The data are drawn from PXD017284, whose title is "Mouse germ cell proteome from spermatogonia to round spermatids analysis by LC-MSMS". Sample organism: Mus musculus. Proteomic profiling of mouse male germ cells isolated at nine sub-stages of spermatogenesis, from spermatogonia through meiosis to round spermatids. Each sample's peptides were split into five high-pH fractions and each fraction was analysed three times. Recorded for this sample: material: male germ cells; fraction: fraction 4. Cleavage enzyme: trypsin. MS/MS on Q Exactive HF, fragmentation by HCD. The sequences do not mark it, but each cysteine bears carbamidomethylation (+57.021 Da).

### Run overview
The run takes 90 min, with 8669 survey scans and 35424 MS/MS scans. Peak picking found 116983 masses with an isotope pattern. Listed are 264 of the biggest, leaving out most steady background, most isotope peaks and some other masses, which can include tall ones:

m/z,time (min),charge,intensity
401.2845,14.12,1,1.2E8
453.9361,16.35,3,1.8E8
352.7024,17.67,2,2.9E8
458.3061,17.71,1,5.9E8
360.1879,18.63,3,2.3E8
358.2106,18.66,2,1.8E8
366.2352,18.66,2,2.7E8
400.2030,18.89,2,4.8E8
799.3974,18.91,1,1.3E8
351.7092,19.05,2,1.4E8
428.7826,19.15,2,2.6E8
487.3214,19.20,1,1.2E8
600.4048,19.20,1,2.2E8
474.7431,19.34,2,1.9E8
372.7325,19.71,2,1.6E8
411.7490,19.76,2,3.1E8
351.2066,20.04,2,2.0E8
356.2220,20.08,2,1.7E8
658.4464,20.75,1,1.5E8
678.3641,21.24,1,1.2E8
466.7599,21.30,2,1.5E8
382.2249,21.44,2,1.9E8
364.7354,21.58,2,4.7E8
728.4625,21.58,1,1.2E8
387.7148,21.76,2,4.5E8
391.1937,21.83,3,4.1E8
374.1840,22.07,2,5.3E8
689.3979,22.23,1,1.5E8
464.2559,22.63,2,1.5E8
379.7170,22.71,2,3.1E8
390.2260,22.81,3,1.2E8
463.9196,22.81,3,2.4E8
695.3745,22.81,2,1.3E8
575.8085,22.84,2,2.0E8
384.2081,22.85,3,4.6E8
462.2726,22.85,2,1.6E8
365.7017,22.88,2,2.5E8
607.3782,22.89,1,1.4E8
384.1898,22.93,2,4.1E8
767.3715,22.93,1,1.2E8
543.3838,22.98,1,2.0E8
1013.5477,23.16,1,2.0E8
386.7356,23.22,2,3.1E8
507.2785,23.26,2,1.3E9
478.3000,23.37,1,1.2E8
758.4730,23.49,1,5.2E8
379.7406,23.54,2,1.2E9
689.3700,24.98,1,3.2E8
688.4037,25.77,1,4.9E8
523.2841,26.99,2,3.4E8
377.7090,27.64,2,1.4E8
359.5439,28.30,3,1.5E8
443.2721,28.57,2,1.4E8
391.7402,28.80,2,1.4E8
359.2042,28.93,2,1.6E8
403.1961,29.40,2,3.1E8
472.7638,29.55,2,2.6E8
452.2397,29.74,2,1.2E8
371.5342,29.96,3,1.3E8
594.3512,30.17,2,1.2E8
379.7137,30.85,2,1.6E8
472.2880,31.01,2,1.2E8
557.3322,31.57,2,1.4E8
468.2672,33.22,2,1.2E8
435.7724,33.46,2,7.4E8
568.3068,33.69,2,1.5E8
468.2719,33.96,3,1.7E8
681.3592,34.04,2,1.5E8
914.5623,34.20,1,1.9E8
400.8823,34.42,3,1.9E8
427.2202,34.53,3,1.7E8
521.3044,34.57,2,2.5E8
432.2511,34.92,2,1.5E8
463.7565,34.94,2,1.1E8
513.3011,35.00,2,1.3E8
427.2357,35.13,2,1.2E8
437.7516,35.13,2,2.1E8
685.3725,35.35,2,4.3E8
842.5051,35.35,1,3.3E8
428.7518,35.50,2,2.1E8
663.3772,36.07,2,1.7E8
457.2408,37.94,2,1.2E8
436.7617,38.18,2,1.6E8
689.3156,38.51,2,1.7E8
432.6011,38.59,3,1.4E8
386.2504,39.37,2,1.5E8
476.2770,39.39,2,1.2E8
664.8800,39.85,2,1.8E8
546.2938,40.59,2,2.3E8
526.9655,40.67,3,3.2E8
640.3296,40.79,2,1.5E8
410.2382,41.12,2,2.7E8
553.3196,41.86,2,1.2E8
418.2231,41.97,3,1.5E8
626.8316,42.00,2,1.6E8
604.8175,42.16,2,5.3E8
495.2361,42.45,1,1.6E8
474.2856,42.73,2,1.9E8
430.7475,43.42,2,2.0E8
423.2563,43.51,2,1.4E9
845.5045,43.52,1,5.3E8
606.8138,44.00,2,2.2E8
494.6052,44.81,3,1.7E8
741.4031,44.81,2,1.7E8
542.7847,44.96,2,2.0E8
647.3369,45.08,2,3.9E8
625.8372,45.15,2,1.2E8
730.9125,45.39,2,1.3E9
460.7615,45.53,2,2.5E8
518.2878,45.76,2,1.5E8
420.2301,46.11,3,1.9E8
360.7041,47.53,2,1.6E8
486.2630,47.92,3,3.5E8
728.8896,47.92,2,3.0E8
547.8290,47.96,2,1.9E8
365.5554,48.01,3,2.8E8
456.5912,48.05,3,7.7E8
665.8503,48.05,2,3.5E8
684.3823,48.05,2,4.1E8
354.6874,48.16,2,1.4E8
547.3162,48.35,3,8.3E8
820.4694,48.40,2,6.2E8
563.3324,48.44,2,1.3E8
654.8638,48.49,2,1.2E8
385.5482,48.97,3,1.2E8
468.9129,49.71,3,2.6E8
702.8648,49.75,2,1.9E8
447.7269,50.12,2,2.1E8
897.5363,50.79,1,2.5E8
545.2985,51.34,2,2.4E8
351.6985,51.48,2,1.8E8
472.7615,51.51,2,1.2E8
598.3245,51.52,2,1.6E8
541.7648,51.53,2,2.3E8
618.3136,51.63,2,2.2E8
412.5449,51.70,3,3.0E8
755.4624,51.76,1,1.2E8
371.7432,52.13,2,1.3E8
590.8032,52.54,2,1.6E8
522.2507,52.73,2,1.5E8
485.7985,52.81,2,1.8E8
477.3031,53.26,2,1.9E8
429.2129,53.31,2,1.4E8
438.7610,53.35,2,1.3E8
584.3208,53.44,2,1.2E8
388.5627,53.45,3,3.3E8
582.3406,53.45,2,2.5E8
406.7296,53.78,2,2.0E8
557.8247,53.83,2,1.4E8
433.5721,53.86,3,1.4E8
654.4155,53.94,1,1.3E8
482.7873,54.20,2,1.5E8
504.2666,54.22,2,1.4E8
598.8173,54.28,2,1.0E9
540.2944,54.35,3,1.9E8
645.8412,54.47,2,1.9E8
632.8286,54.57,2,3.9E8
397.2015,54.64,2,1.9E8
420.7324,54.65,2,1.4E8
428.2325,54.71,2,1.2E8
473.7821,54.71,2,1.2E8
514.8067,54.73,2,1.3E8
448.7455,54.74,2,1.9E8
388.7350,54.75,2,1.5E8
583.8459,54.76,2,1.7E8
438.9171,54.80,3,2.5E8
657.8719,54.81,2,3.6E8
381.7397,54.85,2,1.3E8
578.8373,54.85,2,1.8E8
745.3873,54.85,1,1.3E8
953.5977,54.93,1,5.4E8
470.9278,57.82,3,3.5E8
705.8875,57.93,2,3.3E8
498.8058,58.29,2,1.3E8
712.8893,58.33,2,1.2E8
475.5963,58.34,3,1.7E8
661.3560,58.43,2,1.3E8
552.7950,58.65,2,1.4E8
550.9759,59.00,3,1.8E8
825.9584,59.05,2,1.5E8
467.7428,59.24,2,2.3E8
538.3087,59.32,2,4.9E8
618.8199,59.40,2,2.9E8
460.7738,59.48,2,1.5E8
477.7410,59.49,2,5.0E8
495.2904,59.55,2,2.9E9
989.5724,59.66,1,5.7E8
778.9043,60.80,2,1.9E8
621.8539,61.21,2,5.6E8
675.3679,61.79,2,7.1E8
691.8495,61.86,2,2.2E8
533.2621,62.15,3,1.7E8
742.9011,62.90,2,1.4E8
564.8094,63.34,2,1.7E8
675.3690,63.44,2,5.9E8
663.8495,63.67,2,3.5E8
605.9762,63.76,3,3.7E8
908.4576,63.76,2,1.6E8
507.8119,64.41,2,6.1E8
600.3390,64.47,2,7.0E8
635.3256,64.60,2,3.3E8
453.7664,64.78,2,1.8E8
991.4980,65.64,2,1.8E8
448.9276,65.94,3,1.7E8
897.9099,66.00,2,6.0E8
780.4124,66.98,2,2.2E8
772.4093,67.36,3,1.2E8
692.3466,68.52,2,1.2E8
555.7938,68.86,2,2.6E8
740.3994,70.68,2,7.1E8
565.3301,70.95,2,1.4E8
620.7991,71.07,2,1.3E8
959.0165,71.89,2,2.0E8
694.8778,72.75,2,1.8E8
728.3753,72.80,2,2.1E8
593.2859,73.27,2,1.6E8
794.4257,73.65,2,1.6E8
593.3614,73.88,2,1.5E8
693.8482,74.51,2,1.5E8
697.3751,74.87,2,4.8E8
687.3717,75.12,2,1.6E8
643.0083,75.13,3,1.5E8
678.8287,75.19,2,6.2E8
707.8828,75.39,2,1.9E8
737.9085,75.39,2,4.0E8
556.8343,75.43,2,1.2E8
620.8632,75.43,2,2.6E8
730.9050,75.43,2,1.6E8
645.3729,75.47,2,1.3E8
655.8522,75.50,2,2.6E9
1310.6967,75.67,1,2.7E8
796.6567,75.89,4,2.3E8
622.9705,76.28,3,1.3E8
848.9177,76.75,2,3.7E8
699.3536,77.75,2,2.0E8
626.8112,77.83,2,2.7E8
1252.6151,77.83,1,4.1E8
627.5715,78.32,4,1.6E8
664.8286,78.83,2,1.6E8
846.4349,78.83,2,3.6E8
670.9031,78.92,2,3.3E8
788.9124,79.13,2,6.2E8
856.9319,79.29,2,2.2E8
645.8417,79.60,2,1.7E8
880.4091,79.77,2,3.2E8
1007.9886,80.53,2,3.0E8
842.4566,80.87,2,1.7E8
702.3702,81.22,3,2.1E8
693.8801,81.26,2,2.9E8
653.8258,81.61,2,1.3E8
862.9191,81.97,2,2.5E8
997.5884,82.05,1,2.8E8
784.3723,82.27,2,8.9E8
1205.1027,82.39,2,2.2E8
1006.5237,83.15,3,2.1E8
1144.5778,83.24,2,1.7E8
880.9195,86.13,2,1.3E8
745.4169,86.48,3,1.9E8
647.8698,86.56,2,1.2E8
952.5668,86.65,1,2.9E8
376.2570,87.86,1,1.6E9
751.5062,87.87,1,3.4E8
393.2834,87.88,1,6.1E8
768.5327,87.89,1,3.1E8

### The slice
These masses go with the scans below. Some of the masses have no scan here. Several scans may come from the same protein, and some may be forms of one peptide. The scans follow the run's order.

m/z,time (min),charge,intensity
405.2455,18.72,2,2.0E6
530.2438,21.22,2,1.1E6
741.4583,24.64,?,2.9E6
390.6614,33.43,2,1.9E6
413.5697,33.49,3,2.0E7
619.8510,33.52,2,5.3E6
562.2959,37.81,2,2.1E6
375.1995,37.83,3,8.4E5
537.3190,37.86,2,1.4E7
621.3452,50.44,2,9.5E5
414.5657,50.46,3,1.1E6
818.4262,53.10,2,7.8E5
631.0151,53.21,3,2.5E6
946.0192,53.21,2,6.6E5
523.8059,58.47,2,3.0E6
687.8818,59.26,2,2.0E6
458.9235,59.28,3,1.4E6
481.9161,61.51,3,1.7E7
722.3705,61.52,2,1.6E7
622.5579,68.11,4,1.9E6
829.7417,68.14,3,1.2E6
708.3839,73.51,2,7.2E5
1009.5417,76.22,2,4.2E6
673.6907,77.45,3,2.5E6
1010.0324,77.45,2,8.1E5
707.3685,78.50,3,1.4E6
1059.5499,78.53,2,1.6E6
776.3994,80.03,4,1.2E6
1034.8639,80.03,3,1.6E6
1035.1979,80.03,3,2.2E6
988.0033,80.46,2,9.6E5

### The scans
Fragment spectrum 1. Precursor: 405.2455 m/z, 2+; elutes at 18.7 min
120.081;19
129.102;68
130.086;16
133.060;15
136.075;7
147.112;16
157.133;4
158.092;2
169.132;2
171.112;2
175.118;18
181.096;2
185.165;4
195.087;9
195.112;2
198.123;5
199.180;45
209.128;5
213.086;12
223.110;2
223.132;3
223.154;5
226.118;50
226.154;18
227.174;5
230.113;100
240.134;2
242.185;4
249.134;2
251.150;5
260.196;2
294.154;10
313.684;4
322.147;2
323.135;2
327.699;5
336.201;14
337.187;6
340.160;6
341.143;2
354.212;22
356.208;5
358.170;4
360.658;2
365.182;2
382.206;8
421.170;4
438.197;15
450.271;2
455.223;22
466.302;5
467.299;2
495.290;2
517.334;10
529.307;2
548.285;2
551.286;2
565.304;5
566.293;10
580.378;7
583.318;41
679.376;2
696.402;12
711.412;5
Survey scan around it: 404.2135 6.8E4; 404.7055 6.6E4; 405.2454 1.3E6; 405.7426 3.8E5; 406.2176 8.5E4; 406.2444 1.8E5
Peak annotations: 133.060 = y1 | 198.123 = int(PQ-CO) | 199.180 = a2 | 213.086 = y2-NH3 | 226.118 = int(PQ) | 226.154 = int(KP) | 227.174 = b2 | 230.113 = y2 | 242.185 = int(LK) | 340.160 = y3-H2O | 341.143 = y3-NH3 | 354.212 = int(KPQ) | 358.170 = y3 | 438.197 = y4-NH3 | 455.223 = y4 | 467.299 = int(LKPQ) | 566.293 = y5-NH3 | 580.378 = b5 | 583.318 = y5 | 679.376 = y6-NH3 | 696.402 = y6
Proposed sequence: LLKPQPN - 99%

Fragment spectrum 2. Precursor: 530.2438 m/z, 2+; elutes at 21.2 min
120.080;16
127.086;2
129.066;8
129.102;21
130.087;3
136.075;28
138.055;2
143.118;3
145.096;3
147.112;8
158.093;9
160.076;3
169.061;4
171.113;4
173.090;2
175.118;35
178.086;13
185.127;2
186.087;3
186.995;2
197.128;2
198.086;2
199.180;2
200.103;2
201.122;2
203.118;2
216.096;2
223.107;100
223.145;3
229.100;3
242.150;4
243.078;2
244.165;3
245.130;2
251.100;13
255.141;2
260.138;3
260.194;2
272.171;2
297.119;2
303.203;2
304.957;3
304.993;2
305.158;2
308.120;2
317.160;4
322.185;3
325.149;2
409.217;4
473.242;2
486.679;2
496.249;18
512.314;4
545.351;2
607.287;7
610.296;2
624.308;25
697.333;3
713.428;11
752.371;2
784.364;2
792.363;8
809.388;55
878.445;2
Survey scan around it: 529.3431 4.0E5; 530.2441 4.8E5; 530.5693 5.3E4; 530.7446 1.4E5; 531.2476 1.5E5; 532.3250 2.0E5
Peak annotations: none made
Proposed sequence: unidentified

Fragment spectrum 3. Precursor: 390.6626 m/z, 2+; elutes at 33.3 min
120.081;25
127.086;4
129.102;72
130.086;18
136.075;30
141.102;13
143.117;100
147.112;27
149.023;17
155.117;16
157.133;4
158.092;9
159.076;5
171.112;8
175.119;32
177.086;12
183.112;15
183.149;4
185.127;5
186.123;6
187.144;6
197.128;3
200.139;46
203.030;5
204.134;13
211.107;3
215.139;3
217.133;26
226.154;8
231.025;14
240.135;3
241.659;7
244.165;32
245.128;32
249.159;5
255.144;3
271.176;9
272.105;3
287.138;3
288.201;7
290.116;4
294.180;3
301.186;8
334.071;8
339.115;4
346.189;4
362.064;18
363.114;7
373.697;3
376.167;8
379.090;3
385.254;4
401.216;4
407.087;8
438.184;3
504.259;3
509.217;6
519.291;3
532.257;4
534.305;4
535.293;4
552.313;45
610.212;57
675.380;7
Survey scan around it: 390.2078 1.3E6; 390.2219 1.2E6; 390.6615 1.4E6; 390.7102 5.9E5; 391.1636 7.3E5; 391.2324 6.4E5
Peak annotations: none made
Proposed sequence: unknown

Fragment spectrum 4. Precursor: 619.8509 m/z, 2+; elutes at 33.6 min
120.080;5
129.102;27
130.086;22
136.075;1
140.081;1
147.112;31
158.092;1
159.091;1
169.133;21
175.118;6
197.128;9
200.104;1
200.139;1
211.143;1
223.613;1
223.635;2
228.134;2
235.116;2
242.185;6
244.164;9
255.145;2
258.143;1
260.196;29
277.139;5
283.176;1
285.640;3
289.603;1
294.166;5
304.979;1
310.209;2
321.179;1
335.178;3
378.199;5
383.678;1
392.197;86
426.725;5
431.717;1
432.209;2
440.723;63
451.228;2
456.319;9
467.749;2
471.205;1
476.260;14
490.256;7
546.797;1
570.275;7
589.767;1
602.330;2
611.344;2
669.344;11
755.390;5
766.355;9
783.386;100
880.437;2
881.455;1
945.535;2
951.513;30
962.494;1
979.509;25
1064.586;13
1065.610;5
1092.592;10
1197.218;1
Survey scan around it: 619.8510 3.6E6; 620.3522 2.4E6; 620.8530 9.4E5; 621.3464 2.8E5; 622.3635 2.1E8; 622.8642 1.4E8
Peak annotations: 120.080 = immonium F | 129.102 = y1-H2O | 130.086 = y1-NH3 | 147.112 = y1 | 169.133 = int(PV-CO) | 197.128 = int(PV) | 242.185 = y2-H2O | 260.196 = y2 | 277.139 = b2-NH3 | 294.166 = b2 | 310.209 = int(PVL) | 335.178 = b5++ | 392.197 = b6++ | 431.717 = b7-H2O++ | 432.209 = b7-NH3++ | 440.723 = b7++ | 456.319 = y4 | 490.256 = b8++ | 546.797 = b9++ | 570.275 = b4 | 611.344 = parent-NH3++ | 669.344 = b5 | 755.390 = a6 | 766.355 = b6-NH3 | 783.386 = b6 | 880.437 = b7 | 945.535 = y8 | 951.513 = a8 | 979.509 = b8 | 1092.592 = b9
Proposed sequence: HRFEVNPVLK - 99%

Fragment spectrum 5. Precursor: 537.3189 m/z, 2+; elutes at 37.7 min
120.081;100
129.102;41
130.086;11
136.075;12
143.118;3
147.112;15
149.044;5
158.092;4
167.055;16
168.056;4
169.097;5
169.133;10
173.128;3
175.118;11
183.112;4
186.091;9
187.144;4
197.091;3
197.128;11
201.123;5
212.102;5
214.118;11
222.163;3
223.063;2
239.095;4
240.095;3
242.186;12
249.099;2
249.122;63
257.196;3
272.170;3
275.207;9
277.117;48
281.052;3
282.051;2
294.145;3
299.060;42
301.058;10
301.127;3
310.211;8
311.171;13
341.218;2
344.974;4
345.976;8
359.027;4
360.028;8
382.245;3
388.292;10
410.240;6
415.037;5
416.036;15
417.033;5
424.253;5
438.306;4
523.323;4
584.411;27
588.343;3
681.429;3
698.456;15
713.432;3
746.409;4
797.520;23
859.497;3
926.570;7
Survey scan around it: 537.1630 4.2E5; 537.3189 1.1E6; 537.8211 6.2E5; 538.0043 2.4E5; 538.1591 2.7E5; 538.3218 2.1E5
Peak annotations: 120.081 = immonium F | 129.102 = y1-H2O | 130.086 = y1-NH3 | 147.112 = y1 | 169.133 = int(PV-CO) | 197.128 = int(PV) | 212.102 = int(NP) | 214.118 = int(VN) | 242.186 = int(LK) | 249.122 = a2 | 257.196 = y2-H2O | 275.207 = y2 | 277.117 = b2 | 310.211 = int(PVL) | 311.171 = int(VNP) | 341.218 = y6-NH3++ | 388.292 = y3 | 410.240 = int(VNPV) | 424.253 = int(NPVL) | 438.306 = int(PVLK) | 584.411 = y5 | 681.429 = y6-NH3 | 698.456 = y6 | 797.520 = y7 | 926.570 = y8
Proposed sequence: FEVNPVLKK - 99%

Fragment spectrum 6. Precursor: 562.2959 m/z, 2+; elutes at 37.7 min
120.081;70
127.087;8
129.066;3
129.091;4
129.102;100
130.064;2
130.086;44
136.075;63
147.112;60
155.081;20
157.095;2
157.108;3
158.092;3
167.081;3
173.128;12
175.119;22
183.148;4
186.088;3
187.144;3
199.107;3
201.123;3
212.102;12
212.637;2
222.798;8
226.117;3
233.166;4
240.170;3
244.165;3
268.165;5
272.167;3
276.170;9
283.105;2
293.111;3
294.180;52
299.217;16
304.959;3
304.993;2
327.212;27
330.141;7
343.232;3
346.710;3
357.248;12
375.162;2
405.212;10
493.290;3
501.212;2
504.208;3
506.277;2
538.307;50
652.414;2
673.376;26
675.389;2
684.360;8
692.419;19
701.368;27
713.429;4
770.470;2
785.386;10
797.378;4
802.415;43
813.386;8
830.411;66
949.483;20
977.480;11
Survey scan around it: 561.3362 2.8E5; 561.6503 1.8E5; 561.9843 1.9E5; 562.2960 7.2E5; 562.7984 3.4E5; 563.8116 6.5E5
Peak annotations: 120.081 = immonium F | 129.102 = y1-H2O | 130.086 = y1-NH3 | 136.075 = immonium Y | 147.112 = y1 | 212.102 = int(PN) | 212.637 = b4++ | 268.165 = int(GIP) | 276.170 = y2-H2O | 293.111 = int(YE) | 294.180 = y2 | 299.217 = a3 | 327.212 = b3 | 375.162 = int(PNY) | 405.212 = y3-H2O | 504.208 = int(PNYE) | 538.307 = b5 | 673.376 = a6 | 701.368 = b6 | 797.378 = y6 | 802.415 = a7 | 813.386 = b7-NH3 | 830.411 = b7 | 949.483 = a8 | 977.480 = b8
Proposed sequence: RGIPNYEFK - 99%

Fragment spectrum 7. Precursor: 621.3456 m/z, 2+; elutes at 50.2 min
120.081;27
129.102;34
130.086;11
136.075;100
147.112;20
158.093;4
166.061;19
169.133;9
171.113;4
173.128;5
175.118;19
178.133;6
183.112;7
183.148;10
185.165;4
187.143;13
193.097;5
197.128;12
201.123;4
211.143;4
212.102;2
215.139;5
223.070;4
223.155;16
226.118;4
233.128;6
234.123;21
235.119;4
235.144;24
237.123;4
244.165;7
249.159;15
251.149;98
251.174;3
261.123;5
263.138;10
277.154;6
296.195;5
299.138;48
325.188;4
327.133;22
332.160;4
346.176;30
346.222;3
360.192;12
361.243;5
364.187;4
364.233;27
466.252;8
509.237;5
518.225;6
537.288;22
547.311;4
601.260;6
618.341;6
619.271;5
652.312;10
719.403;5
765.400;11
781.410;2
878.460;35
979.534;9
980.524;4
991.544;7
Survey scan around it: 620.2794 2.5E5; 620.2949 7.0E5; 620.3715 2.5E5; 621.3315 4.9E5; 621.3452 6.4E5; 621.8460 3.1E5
Peak annotations: 129.102 = y1-H2O | 130.086 = y1-NH3 | 136.075 = immonium Y | 147.112 = y1 | 223.155 = a2 | 251.149 = b2 | 332.160 = int(PYA) | 346.222 = b3-H2O | 361.243 = y3 | 364.233 = b3 | 518.225 = int(PYAGE) | 547.311 = y5 | 618.341 = y6 | 619.271 = int(PYAGET) | 781.410 = y7 | 878.460 = y8 | 991.544 = y9
Proposed sequence: LHIPYAGETLK - 99%

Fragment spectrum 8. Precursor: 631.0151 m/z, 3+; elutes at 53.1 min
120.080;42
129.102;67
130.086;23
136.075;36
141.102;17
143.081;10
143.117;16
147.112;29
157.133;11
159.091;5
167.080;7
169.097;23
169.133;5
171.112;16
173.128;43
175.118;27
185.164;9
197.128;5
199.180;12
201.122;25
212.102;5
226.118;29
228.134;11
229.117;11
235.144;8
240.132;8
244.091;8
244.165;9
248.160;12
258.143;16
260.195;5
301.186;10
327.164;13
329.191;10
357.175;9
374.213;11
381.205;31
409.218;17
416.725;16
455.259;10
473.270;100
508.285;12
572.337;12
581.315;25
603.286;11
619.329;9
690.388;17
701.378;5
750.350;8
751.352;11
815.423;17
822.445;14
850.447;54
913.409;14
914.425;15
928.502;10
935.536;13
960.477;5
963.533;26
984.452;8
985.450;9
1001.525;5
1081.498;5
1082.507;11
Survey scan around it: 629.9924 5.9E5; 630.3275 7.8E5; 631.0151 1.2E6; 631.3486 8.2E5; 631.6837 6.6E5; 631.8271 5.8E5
Peak annotations: 129.102 = y1-H2O | 130.086 = y1-NH3 | 143.081 = b2 | 147.112 = y1 | 228.134 = y4-H2O++ | 248.160 = y2 | 327.164 = int(PQT) | 357.175 = int(LNE) | 381.205 = b8-H2O++ | 416.725 = b9-H2O++ | 455.259 = y4-H2O | 473.270 = y4 | 572.337 = y5 | 581.315 = b6 | 701.378 = y6 | 815.423 = y7 | 822.445 = b16++ | 850.447 = b9 | 928.502 = y8 | 935.536 = a10 | 963.533 = b10
Proposed sequence: AAARPNPTAILNEVPQTK - 99%

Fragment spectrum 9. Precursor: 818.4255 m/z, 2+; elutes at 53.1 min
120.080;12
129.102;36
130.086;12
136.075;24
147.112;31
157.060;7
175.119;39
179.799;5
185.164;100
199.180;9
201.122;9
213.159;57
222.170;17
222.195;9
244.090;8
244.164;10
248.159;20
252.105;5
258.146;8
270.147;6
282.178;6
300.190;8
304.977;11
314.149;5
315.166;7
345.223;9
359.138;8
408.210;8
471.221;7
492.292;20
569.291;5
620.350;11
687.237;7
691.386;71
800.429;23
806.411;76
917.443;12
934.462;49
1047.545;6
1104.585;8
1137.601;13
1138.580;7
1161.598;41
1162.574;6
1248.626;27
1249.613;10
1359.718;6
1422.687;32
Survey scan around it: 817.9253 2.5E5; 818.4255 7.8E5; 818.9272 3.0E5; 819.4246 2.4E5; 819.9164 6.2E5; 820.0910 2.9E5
Peak annotations: none made
Proposed sequence: no peptide assigned

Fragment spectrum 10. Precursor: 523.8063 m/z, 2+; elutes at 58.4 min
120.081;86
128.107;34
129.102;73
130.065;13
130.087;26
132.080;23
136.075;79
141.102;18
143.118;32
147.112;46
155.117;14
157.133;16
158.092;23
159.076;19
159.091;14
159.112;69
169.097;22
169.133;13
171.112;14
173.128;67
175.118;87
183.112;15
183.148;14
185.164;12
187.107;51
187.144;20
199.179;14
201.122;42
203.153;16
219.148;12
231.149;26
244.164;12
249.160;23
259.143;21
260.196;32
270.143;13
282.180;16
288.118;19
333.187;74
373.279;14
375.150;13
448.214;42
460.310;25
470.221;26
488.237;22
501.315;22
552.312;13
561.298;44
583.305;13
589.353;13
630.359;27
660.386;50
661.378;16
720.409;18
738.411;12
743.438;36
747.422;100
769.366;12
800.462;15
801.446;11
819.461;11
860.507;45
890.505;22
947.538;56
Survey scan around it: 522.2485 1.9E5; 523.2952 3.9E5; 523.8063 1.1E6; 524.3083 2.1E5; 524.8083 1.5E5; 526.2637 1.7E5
Peak annotations: 129.102 = y1-H2O | 130.087 = y1-NH3 | 147.112 = y1 | 159.112 = a2 | 169.097 = b2-H2O | 187.107 = b2 | 260.196 = y2 | 282.180 = b3-H2O | 288.118 = int(SAE) | 373.279 = y3 | 375.150 = int(SAES) | 460.310 = y4 | 589.353 = y5 | 660.386 = y6 | 747.422 = y7 | 860.507 = y8 | 947.538 = y9
Proposed sequence: VSLSAESLLK - 99%

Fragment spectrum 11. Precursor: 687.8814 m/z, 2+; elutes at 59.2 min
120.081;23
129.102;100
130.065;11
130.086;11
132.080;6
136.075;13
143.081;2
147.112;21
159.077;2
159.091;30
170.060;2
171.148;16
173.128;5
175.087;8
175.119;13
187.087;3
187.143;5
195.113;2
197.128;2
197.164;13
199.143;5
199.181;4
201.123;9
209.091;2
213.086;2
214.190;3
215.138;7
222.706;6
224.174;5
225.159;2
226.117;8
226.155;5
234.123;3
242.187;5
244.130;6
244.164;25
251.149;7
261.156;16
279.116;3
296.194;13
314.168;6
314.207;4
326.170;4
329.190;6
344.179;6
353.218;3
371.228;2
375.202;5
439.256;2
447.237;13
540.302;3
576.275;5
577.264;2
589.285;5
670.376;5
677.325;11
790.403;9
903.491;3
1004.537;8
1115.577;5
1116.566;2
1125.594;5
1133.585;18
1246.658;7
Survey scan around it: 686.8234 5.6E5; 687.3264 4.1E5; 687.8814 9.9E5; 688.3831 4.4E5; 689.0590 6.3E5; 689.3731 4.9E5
Peak annotations: 129.102 = y1-H2O | 130.086 = y1-NH3 | 147.112 = y1 | 159.091 = immonium W | 214.190 = a2 | 224.174 = b2-H2O | 225.159 = b2-NH3 | 242.187 = b2 | 244.130 = y2-NH3 | 261.156 = y2 | 326.170 = int(IET-H2O) | 344.179 = int(IET) | 353.218 = b3-H2O | 371.228 = b3 | 447.237 = y3 | 576.275 = y4 | 677.325 = y5 | 790.403 = y6 | 903.491 = y7 | 1004.537 = y8 | 1115.577 = y9-H2O | 1116.566 = y9-NH3 | 1133.585 = y9 | 1246.658 = y10
Proposed sequence: KIETLLTEWNK - 99%

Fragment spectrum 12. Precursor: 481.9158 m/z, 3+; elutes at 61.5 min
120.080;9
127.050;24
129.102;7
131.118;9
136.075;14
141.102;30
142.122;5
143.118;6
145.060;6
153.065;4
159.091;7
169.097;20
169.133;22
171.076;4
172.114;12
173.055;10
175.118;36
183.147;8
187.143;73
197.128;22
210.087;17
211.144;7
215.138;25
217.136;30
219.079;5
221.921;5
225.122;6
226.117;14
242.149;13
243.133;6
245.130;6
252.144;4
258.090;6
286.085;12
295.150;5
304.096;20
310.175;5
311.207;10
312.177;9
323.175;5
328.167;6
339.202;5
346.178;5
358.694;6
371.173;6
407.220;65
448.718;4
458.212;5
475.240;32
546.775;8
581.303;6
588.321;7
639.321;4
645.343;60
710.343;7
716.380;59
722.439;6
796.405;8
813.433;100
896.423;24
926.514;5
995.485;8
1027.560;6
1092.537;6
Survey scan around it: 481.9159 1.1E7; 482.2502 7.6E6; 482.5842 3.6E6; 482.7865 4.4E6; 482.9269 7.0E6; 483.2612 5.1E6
Peak annotations: 136.075 = immonium Y | 141.102 = int(PA-CO) | 145.060 = a2 | 169.097 = int(PA) | 173.055 = b2 | 175.118 = y1 | 183.147 = int(LP-CO) | 187.143 = int(IT-CO) | 197.128 = int(IT-H2O) | 211.144 = int(LP) | 215.138 = int(IT) | 217.136 = int(MI-CO) | 226.117 = int(PAG) | 242.149 = int(AGI) | 245.130 = int(MI) | 286.085 = b3-H2O | 295.150 = y2-NH3 | 304.096 = b3 | 312.177 = y2 | 323.175 = y5++ | 328.167 = int(MIT-H2O) | 339.202 = int(LPAG) | 346.178 = int(MIT) | 358.694 = y6++ | 407.220 = y7++ | 458.212 = y3-NH3 | 475.240 = y3 | 588.321 = y4 | 639.321 = int(PAGIYH) | 645.343 = y5 | 710.343 = b7-H2O | 716.380 = y6 | 796.405 = y7-NH3 | 813.433 = y7 | 926.514 = y8 | 1027.560 = y9
Proposed sequence: GDMITLPAGIYHR - 99%

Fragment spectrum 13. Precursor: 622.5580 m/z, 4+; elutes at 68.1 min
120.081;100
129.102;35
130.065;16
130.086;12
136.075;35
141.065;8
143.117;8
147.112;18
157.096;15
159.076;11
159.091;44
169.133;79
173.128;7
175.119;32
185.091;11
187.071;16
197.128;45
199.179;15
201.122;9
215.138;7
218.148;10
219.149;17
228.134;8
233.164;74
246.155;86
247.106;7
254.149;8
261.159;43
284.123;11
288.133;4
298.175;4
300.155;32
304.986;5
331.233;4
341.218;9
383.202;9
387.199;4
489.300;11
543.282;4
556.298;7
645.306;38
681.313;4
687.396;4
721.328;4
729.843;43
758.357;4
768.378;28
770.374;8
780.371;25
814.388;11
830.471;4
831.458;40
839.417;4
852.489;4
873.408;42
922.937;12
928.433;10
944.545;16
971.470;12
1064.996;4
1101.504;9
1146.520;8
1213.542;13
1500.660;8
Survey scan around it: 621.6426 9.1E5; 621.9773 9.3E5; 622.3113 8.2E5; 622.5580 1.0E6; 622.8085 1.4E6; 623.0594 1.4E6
Peak annotations: 120.081 = immonium F | 129.102 = int(VG-CO) | 136.075 = immonium Y | 157.096 = int(VG) | 159.076 = int(GE-CO) | 159.091 = immonium W | 169.133 = int(PV-CO) | 175.119 = y1 | 187.071 = int(GE) | 197.128 = int(PV) | 233.164 = a2 | 246.155 = y2 | 261.159 = b2 | 284.123 = int(GEP) | 288.133 = int(WT) | 387.199 = int(VWT) | 645.306 = y5 | 681.313 = y11++ | 721.328 = y12-NH3++ | 729.843 = y12++ | 780.371 = y13++ | 873.408 = y14++ | 922.937 = y15++ | 928.433 = y8 | 971.470 = y16++
Proposed sequence: LFVGEPVWTPYNRPADHFDAR - 99%

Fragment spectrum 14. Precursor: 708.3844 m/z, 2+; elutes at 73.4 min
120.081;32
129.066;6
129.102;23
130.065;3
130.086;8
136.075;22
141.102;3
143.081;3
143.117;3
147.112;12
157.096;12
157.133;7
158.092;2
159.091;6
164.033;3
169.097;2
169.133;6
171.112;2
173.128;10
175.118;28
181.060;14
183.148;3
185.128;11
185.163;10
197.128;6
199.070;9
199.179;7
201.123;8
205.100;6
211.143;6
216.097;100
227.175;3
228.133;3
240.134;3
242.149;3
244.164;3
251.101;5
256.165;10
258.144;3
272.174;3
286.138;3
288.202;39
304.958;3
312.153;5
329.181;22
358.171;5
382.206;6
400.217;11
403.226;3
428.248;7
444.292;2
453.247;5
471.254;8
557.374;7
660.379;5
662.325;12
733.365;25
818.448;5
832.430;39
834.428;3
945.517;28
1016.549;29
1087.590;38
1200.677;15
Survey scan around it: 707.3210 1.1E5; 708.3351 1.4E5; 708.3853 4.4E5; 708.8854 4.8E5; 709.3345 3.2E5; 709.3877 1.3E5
Peak annotations: 143.081 = int(AA) | 143.117 = int(VA-CO) | 157.133 = int(IA-CO) | 158.092 = y1-NH3 | 171.112 = int(VA) | 175.118 = y1 | 185.128 = int(IA) | 199.070 = b2-NH3 | 216.097 = b2 | 242.149 = int(QI) | 256.165 = int(IAA) | 288.202 = y2 | 312.153 = b3-NH3 | 329.181 = b3 | 382.206 = b4-H2O | 400.217 = b4 | 403.226 = y3 | 453.247 = b5-H2O | 471.254 = b5 | 662.325 = y5 | 733.365 = y6 | 832.430 = y7 | 945.517 = y8 | 1016.549 = y9 | 1087.590 = y10 | 1200.677 = y11
Proposed sequence: SQIAAIVAMQDLR - 99%

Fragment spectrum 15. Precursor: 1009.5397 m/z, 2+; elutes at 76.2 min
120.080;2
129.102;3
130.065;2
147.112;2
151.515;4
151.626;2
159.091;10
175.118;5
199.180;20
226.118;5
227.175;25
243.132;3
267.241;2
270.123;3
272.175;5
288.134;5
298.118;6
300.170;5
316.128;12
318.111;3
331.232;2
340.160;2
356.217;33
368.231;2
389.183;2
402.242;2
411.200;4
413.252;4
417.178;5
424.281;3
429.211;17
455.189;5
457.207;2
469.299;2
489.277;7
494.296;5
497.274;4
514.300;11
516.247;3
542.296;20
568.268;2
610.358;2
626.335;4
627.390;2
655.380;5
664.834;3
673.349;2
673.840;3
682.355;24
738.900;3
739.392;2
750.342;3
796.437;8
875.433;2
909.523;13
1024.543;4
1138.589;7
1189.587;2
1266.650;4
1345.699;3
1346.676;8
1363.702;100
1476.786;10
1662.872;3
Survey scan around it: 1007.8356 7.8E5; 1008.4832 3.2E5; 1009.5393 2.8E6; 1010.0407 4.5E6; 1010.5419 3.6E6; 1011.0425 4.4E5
Peak annotations: 159.091 = immonium W | 175.118 = y1 | 199.180 = a2 | 226.118 = int(PQ) | 227.175 = b2 | 243.132 = int(IE) | 272.175 = int(WL-CO) | 288.134 = int(EW-CO) | 298.118 = int(EW-H2O) | 300.170 = int(WL) | 316.128 = int(EW) | 340.160 = int(PQN) | 356.217 = b3 | 402.242 = y3 | 411.200 = int(IEW-H2O) | 429.211 = int(IEW) | 455.189 = int(PQND) | 489.277 = y4 | 514.300 = a4 | 542.296 = b4 | 568.268 = int(PQNDL) | 626.335 = y5 | 655.380 = b5 | 673.349 = y12-H2O++ | 673.840 = y12-NH3++ | 682.355 = y12++ | 738.900 = y13++ | 796.437 = y7 | 909.523 = y8 | 1024.543 = y9 | 1138.589 = y10 | 1266.650 = y11 | 1345.699 = y12-H2O | 1346.676 = y12-NH3 | 1363.702 = y12 | 1476.786 = y13 | 1662.872 = y14
Proposed sequence: LIEWLPQNDLLGHSNIR - 99%

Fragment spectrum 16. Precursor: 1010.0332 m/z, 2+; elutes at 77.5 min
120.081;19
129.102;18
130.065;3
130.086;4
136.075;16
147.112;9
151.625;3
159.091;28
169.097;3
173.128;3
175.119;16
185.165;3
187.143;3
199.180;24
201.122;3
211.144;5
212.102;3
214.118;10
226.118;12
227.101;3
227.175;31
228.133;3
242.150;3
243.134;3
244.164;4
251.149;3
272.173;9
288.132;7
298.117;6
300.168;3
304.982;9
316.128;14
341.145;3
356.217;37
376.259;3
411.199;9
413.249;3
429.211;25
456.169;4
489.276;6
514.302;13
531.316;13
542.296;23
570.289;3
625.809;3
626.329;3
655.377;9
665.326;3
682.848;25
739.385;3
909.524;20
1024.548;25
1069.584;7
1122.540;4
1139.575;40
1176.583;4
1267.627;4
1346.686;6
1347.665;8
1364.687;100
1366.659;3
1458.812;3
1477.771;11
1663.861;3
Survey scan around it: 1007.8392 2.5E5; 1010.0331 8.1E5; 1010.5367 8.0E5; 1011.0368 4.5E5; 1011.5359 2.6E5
Compared with scan 15, the neutral mass is about 0.99 Da heavier. The peaks in common include that scan's b3, b4, b5, y1, y4, y5, y8 and y9. Moved by the same mass, divided by the ion's charge: scan 15's y10 to 1139.575, y11 to 1267.627, y12 to 1364.687, y12++ to 682.848, y13 to 1477.771.
Peak annotations: 159.091 = immonium W | 175.119 = y1 | 199.180 = a2 | 211.144 = int(LP) | 226.118 = int(PQ) | 227.175 = b2 | 228.133 = int(NI) | 243.134 = int(IE) | 272.173 = int(WL-CO) | 288.132 = int(EW-CO) | 298.117 = int(EW-H2O) | 300.168 = int(WL) | 316.128 = int(EW) | 341.145 = int(PQN[Deamidated]) | 356.217 = b3 | 411.199 = int(IEW-H2O) | 429.211 = int(IEW) | 456.169 = int(PQN[Deamidated]D) | 489.276 = y4 | 514.302 = a4 | 542.296 = b4 | 570.289 = y10++ | 625.809 = y11-NH3++ | 626.329 = y5 | 655.377 = b5 | 682.848 = y12++ | 739.385 = y13++ | 909.524 = y8 | 1024.548 = y9 | 1122.540 = y10-NH3 | 1139.575 = y10 | 1267.627 = y11 | 1346.686 = y12-H2O | 1347.665 = y12-NH3 | 1364.687 = y12 | 1477.771 = y13 | 1663.861 = y14
Proposed sequence: LIEWLPQN[Deamidated]DLLGHSNIR - 99%

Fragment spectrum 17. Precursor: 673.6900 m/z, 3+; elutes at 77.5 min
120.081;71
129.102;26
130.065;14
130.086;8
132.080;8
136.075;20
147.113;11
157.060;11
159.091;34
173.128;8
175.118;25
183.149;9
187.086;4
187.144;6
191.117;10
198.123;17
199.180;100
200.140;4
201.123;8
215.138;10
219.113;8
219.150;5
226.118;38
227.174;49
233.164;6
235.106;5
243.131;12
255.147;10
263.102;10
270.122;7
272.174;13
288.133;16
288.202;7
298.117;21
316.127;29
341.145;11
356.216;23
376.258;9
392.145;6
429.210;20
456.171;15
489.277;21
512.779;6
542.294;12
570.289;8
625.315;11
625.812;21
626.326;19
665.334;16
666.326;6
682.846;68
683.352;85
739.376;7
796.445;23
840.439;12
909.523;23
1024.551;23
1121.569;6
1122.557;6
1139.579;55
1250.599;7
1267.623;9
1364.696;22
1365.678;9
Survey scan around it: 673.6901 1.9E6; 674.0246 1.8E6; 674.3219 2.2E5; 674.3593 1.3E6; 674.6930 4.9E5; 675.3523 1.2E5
The same neutral mass as scan 16, in a different charge state and at about the same time. The peaks in common include scan 16's y5, y8, y9, y10, y10++, y11, y12 and y12++.
Peak annotations: 159.091 = immonium W | 175.118 = y1 | 198.123 = int(PQ-CO) | 199.180 = a2 | 215.138 = int(IE-CO) | 226.118 = int(PQ) | 227.174 = b2 | 243.131 = int(IE) | 288.133 = int(EW-CO) | 288.202 = y2 | 298.117 = int(EW-H2O) | 316.127 = int(EW) | 341.145 = int(PQN[Deamidated]) | 356.216 = b3 | 429.210 = int(IEW) | 456.171 = int(PQN[Deamidated]D) | 489.277 = y4 | 512.779 = y9++ | 542.294 = b4 | 570.289 = y10++ | 625.315 = y11-H2O++ | 625.812 = y11-NH3++ | 626.326 = y5 | 666.326 = y6-NH3 | 682.846 = y12++ | 683.352 = y6 | 796.445 = y7 | 909.523 = y8 | 1024.551 = y9 | 1121.569 = y10-H2O | 1122.557 = y10-NH3 | 1139.579 = y10 | 1250.599 = y11-NH3 | 1267.623 = y11 | 1364.696 = y12
Proposed sequence: LIEWLPQN[Deamidated]DLLGHSNIR - 99%

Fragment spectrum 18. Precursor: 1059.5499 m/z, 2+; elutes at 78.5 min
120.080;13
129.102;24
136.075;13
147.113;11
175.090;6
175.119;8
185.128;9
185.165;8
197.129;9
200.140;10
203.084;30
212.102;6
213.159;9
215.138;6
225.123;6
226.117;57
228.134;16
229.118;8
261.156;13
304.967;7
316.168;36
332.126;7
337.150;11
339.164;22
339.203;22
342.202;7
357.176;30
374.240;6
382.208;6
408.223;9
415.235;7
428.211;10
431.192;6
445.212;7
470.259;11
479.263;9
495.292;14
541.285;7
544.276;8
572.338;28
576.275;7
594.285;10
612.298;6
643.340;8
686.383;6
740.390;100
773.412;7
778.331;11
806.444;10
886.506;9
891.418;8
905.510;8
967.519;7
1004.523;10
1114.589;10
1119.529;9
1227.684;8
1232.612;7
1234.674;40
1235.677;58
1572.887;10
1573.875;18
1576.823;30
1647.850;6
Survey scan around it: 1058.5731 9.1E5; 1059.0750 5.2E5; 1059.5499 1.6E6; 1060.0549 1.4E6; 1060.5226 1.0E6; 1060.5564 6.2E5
Peak annotations: 120.080 = immonium F | 129.102 = y1-H2O | 147.113 = y1 | 200.140 = b2 | 261.156 = y2 | 374.240 = y3 | 572.338 = y5 | 576.275 = b5 | 686.383 = y6 | 773.412 = y7 | 778.331 = b7 | 886.506 = y8 | 891.418 = b8 | 1119.529 = b10 | 1227.684 = y11 | 1232.612 = b11
Proposed sequence: KAFNDSDIIDILSNPTLNK - 99%
Probable second peptide in the scan: MALVEPQIPGINIPPNVADK (2+, m/z 1058.57): 203.084 = b2 | 316.168 = b3 | 415.235 = b4 | 544.276 = b5 | 643.340 = y6 | 740.390 = y7 | 967.519 = y9 | 1234.674 = y12

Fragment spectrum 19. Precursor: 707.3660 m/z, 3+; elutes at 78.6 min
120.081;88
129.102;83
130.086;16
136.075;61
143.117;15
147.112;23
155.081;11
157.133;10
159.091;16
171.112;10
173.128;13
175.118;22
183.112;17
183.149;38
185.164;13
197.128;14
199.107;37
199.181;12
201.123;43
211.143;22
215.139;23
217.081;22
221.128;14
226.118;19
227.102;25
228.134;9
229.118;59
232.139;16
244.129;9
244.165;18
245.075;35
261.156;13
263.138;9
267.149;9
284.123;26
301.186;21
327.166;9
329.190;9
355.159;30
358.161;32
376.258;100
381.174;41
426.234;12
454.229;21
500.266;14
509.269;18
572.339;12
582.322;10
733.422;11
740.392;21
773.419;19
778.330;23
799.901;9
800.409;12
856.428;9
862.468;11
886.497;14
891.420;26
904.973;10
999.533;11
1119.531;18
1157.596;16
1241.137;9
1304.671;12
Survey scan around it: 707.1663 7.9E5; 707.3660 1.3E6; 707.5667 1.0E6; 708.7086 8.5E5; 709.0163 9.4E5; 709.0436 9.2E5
Peak annotations: 120.081 = immonium F | 129.102 = y1-H2O | 130.086 = y1-NH3 | 147.112 = y1 | 183.112 = b2-NH3 | 244.129 = y2-NH3 | 261.156 = y2 | 572.339 = y5 | 773.419 = y7 | 778.330 = b7 | 886.497 = y8 | 891.420 = b8 | 1119.531 = b10
Proposed sequence: KAFNDSDIIDILSNPTLNK selected as M+2 - 85%; alternatively KAFNDSDIIDILSN[Deamidated]PTLNK selected as M+1 - 5%

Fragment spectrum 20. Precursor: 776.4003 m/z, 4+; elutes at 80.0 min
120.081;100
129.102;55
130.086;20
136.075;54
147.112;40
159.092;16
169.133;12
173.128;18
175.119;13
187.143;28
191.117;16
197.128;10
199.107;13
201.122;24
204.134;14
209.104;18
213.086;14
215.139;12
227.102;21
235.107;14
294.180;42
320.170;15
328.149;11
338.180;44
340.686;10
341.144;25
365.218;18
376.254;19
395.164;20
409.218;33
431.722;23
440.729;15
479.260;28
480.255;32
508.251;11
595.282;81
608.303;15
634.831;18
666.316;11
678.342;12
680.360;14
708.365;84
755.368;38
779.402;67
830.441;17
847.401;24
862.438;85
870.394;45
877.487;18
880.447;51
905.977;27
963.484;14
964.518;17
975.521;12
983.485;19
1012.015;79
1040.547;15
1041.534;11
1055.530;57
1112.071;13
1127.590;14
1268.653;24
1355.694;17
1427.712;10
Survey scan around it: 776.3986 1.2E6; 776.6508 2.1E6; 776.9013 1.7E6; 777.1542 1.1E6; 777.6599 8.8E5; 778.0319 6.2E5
Peak annotations: 120.081 = immonium F | 129.102 = y1-H2O | 130.086 = y1-NH3 | 136.075 = immonium Y | 147.112 = y1 | 173.128 = a2 | 187.143 = int(TI-CO) | 197.128 = int(TI-H2O) | 201.122 = b2 | 209.104 = int(HA) | 213.086 = int(PD) | 215.139 = int(TI) | 235.107 = int(AY) | 294.180 = y2 | 320.170 = b3-H2O | 338.180 = b3 | 341.144 = int(PDQ) | 365.218 = y3 | 395.164 = int(HAAD) | 409.218 = b4 | 431.722 = b9-H2O++ | 440.729 = b9++ | 479.260 = y4 | 480.255 = b5 | 595.282 = b6 | 608.303 = y5 | 708.365 = b7 | 755.368 = y6 | 779.402 = b8 | 862.438 = b9-H2O | 870.394 = y7 | 880.447 = b9 | 905.977 = y15++ | 963.484 = y16++ | 975.521 = b10-H2O | 983.485 = y8 | 1012.015 = y17++ | 1055.530 = y18++ | 1112.071 = y19++ | 1427.712 = y12
Proposed sequence: SLHAADIATISPDQVRPIAYIDFENAFK - 99%

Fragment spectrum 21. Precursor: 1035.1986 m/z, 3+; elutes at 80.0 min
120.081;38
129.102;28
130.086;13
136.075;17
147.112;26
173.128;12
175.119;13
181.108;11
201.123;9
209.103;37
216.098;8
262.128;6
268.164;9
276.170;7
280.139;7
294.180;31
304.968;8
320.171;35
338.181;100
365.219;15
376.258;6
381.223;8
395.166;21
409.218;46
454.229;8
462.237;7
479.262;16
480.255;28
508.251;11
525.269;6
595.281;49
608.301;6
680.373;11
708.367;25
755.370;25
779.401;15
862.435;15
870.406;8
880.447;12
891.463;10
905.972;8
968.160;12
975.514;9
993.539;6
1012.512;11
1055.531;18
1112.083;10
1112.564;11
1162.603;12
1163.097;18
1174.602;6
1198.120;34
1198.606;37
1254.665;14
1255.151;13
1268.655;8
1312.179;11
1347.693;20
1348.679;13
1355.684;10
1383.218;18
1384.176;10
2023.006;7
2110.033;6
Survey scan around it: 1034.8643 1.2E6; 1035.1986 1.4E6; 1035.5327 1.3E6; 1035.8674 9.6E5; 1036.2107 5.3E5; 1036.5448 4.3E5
Peak annotations: 120.081 = immonium F | 129.102 = y1-H2O | 130.086 = y1-NH3 | 136.075 = immonium Y | 147.112 = y1 | 173.128 = a2 | 181.108 = int(HA-CO) | 201.123 = b2 | 209.103 = int(HA) | 276.170 = y2-H2O | 280.139 = int(HAA) | 294.180 = y2 | 320.171 = b3-H2O | 338.181 = b3 | 365.219 = y3 | 381.223 = a4 | 395.166 = int(HAAD) | 409.218 = b4 | 462.237 = b5-H2O | 479.262 = y4 | 480.255 = b5 | 595.281 = b6 | 608.301 = y5 | 680.373 = a7 | 708.367 = b7 | 755.370 = y6 | 779.401 = b8 | 862.435 = b9-H2O | 870.406 = y7 | 880.447 = b9 | 905.972 = y15++ | 968.160 = y26+++ | 975.514 = b10-H2O | 993.539 = b10 | 1055.531 = y18++ | 1112.083 = y19++ | 1162.603 = y20++ | 1163.097 = y20++ isotope | 1174.602 = b22++ | 1198.120 = y21++ | 1254.665 = y22++ | 1312.179 = y23++ | 1347.693 = y24++ | 1383.218 = y25++ | 2023.006 = y17 | 2110.033 = y18
Proposed sequence: SLHAADIATISPDQVRPIAYIDFENAFK selected as M+1 - 99%

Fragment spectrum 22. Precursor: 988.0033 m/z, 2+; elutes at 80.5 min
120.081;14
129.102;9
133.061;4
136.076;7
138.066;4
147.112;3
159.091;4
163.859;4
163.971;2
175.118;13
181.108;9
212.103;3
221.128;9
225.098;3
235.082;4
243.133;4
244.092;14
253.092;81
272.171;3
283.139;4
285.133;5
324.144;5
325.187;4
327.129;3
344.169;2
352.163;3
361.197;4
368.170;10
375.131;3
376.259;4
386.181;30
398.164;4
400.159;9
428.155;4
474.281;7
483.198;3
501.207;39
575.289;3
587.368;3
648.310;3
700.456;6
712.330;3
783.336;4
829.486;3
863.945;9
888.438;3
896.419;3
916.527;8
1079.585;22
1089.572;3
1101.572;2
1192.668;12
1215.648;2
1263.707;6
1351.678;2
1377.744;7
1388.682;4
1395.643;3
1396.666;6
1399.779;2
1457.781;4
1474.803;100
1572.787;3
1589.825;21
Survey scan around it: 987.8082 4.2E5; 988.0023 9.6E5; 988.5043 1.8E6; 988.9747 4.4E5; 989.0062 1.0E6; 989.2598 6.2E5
Peak annotations: 120.081 = immonium F | 136.076 = immonium Y | 159.091 = immonium W | 175.118 = y1 | 212.103 = int(PN) | 221.128 = a2 | 225.098 = int(HD-CO) | 243.133 = int(EL) | 253.092 = int(HD) | 283.139 = int(PNA) | 285.133 = int(FH) | 327.129 = int(DPN) | 344.169 = y2-NH3 | 361.197 = y2 | 368.170 = b3-H2O | 386.181 = b3 | 398.164 = int(DPNA) | 400.159 = int(FHD) | 474.281 = y3 | 483.198 = b4-H2O | 501.207 = b4 | 587.368 = y4 | 700.456 = y5 | 783.336 = b7 | 829.486 = y6 | 863.945 = y14++ | 896.419 = b8 | 916.527 = y7 | 1079.585 = y8 | 1192.668 = y9 | 1263.707 = y10 | 1377.744 = y11 | 1457.781 = y12-NH3 | 1474.803 = y12 | 1572.787 = y13-NH3 | 1589.825 = y13
Proposed sequence: TFHDPNAIYSELILWR - 99%

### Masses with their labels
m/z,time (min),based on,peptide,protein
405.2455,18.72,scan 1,LLKPQPN,Sec63
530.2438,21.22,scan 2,unlabelled,-
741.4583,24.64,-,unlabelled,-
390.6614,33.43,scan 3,unlabelled,-
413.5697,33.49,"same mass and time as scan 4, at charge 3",HRFEVNPVLK,Ctps1
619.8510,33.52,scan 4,HRFEVNPVLK,Ctps1
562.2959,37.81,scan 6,RGIPNYEFK,Ufd1
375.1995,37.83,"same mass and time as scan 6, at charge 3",RGIPNYEFK,Ufd1
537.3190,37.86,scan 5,FEVNPVLKK,Ctps1
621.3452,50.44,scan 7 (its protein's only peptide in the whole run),LHIPYAGETLK,Babam2 (rests on one peptide)
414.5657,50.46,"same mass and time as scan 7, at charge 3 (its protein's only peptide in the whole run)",LHIPYAGETLK,Babam2 (rests on one peptide)
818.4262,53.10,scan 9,unlabelled,-
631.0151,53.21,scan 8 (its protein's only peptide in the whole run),AAARPNPTAILNEVPQTK,Yju2 (rests on one peptide)
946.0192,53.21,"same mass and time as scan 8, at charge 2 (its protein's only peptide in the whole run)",AAARPNPTAILNEVPQTK,Yju2 (rests on one peptide)
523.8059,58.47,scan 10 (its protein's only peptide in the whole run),VSLSAESLLK,Elf2 (rests on one peptide)
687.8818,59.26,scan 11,KIETLLTEWNK,Dmxl2
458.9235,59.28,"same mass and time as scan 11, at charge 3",KIETLLTEWNK,Dmxl2
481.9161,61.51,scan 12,GDMITLPAGIYHR,Adi1
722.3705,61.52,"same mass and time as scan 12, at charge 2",GDMITLPAGIYHR,Adi1
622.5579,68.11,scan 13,LFVGEPVWTPYNRPADHFDAR,Adi1
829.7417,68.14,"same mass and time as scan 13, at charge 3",LFVGEPVWTPYNRPADHFDAR,Adi1
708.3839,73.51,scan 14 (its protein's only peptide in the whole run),SQIAAIVAMQDLR,Mtfr2 (rests on one peptide)
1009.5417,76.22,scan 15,LIEWLPQNDLLGHSNIR,Ugt8
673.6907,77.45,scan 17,LIEWLPQN[Deamidated]DLLGHSNIR,Ugt8
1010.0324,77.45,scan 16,LIEWLPQN[Deamidated]DLLGHSNIR,Ugt8
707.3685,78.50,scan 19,KAFNDSDIIDILSNPTLNK selected as M+2,Fignl1
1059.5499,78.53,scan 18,KAFNDSDIIDILSNPTLNK,Fignl1
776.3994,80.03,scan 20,SLHAADIATISPDQVRPIAYIDFENAFK,Fignl1
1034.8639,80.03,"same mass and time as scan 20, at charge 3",SLHAADIATISPDQVRPIAYIDFENAFK,Fignl1
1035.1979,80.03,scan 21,SLHAADIATISPDQVRPIAYIDFENAFK selected as M+1,Fignl1
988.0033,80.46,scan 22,TFHDPNAIYSELILWR,Dmxl2

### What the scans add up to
- Scans 4 and 5: 2 peptides of CTP synthase 1 (Ctps1, P70698). These scans cover residues 480-490 of its 591 residues.
- Scans 11 and 22: 2 peptides of DmX-like protein 2 (Dmxl2, Q8BPN8). These scans cover residues 494-504 and 713-728 of its 3032 residues.
- Scans 12 and 13: 2 peptides of Acireductone dioxygenase (Adi1, Q99JT9). These scans cover residues 122-134 and 148-168 of its 179 residues.
- Scans 18, 19, 20 and 21: 2 peptides of Fidgetin-like protein 1 (Fignl1, Q8BPY9). These scans cover residues 267-285 and 631-658 of its 683 residues.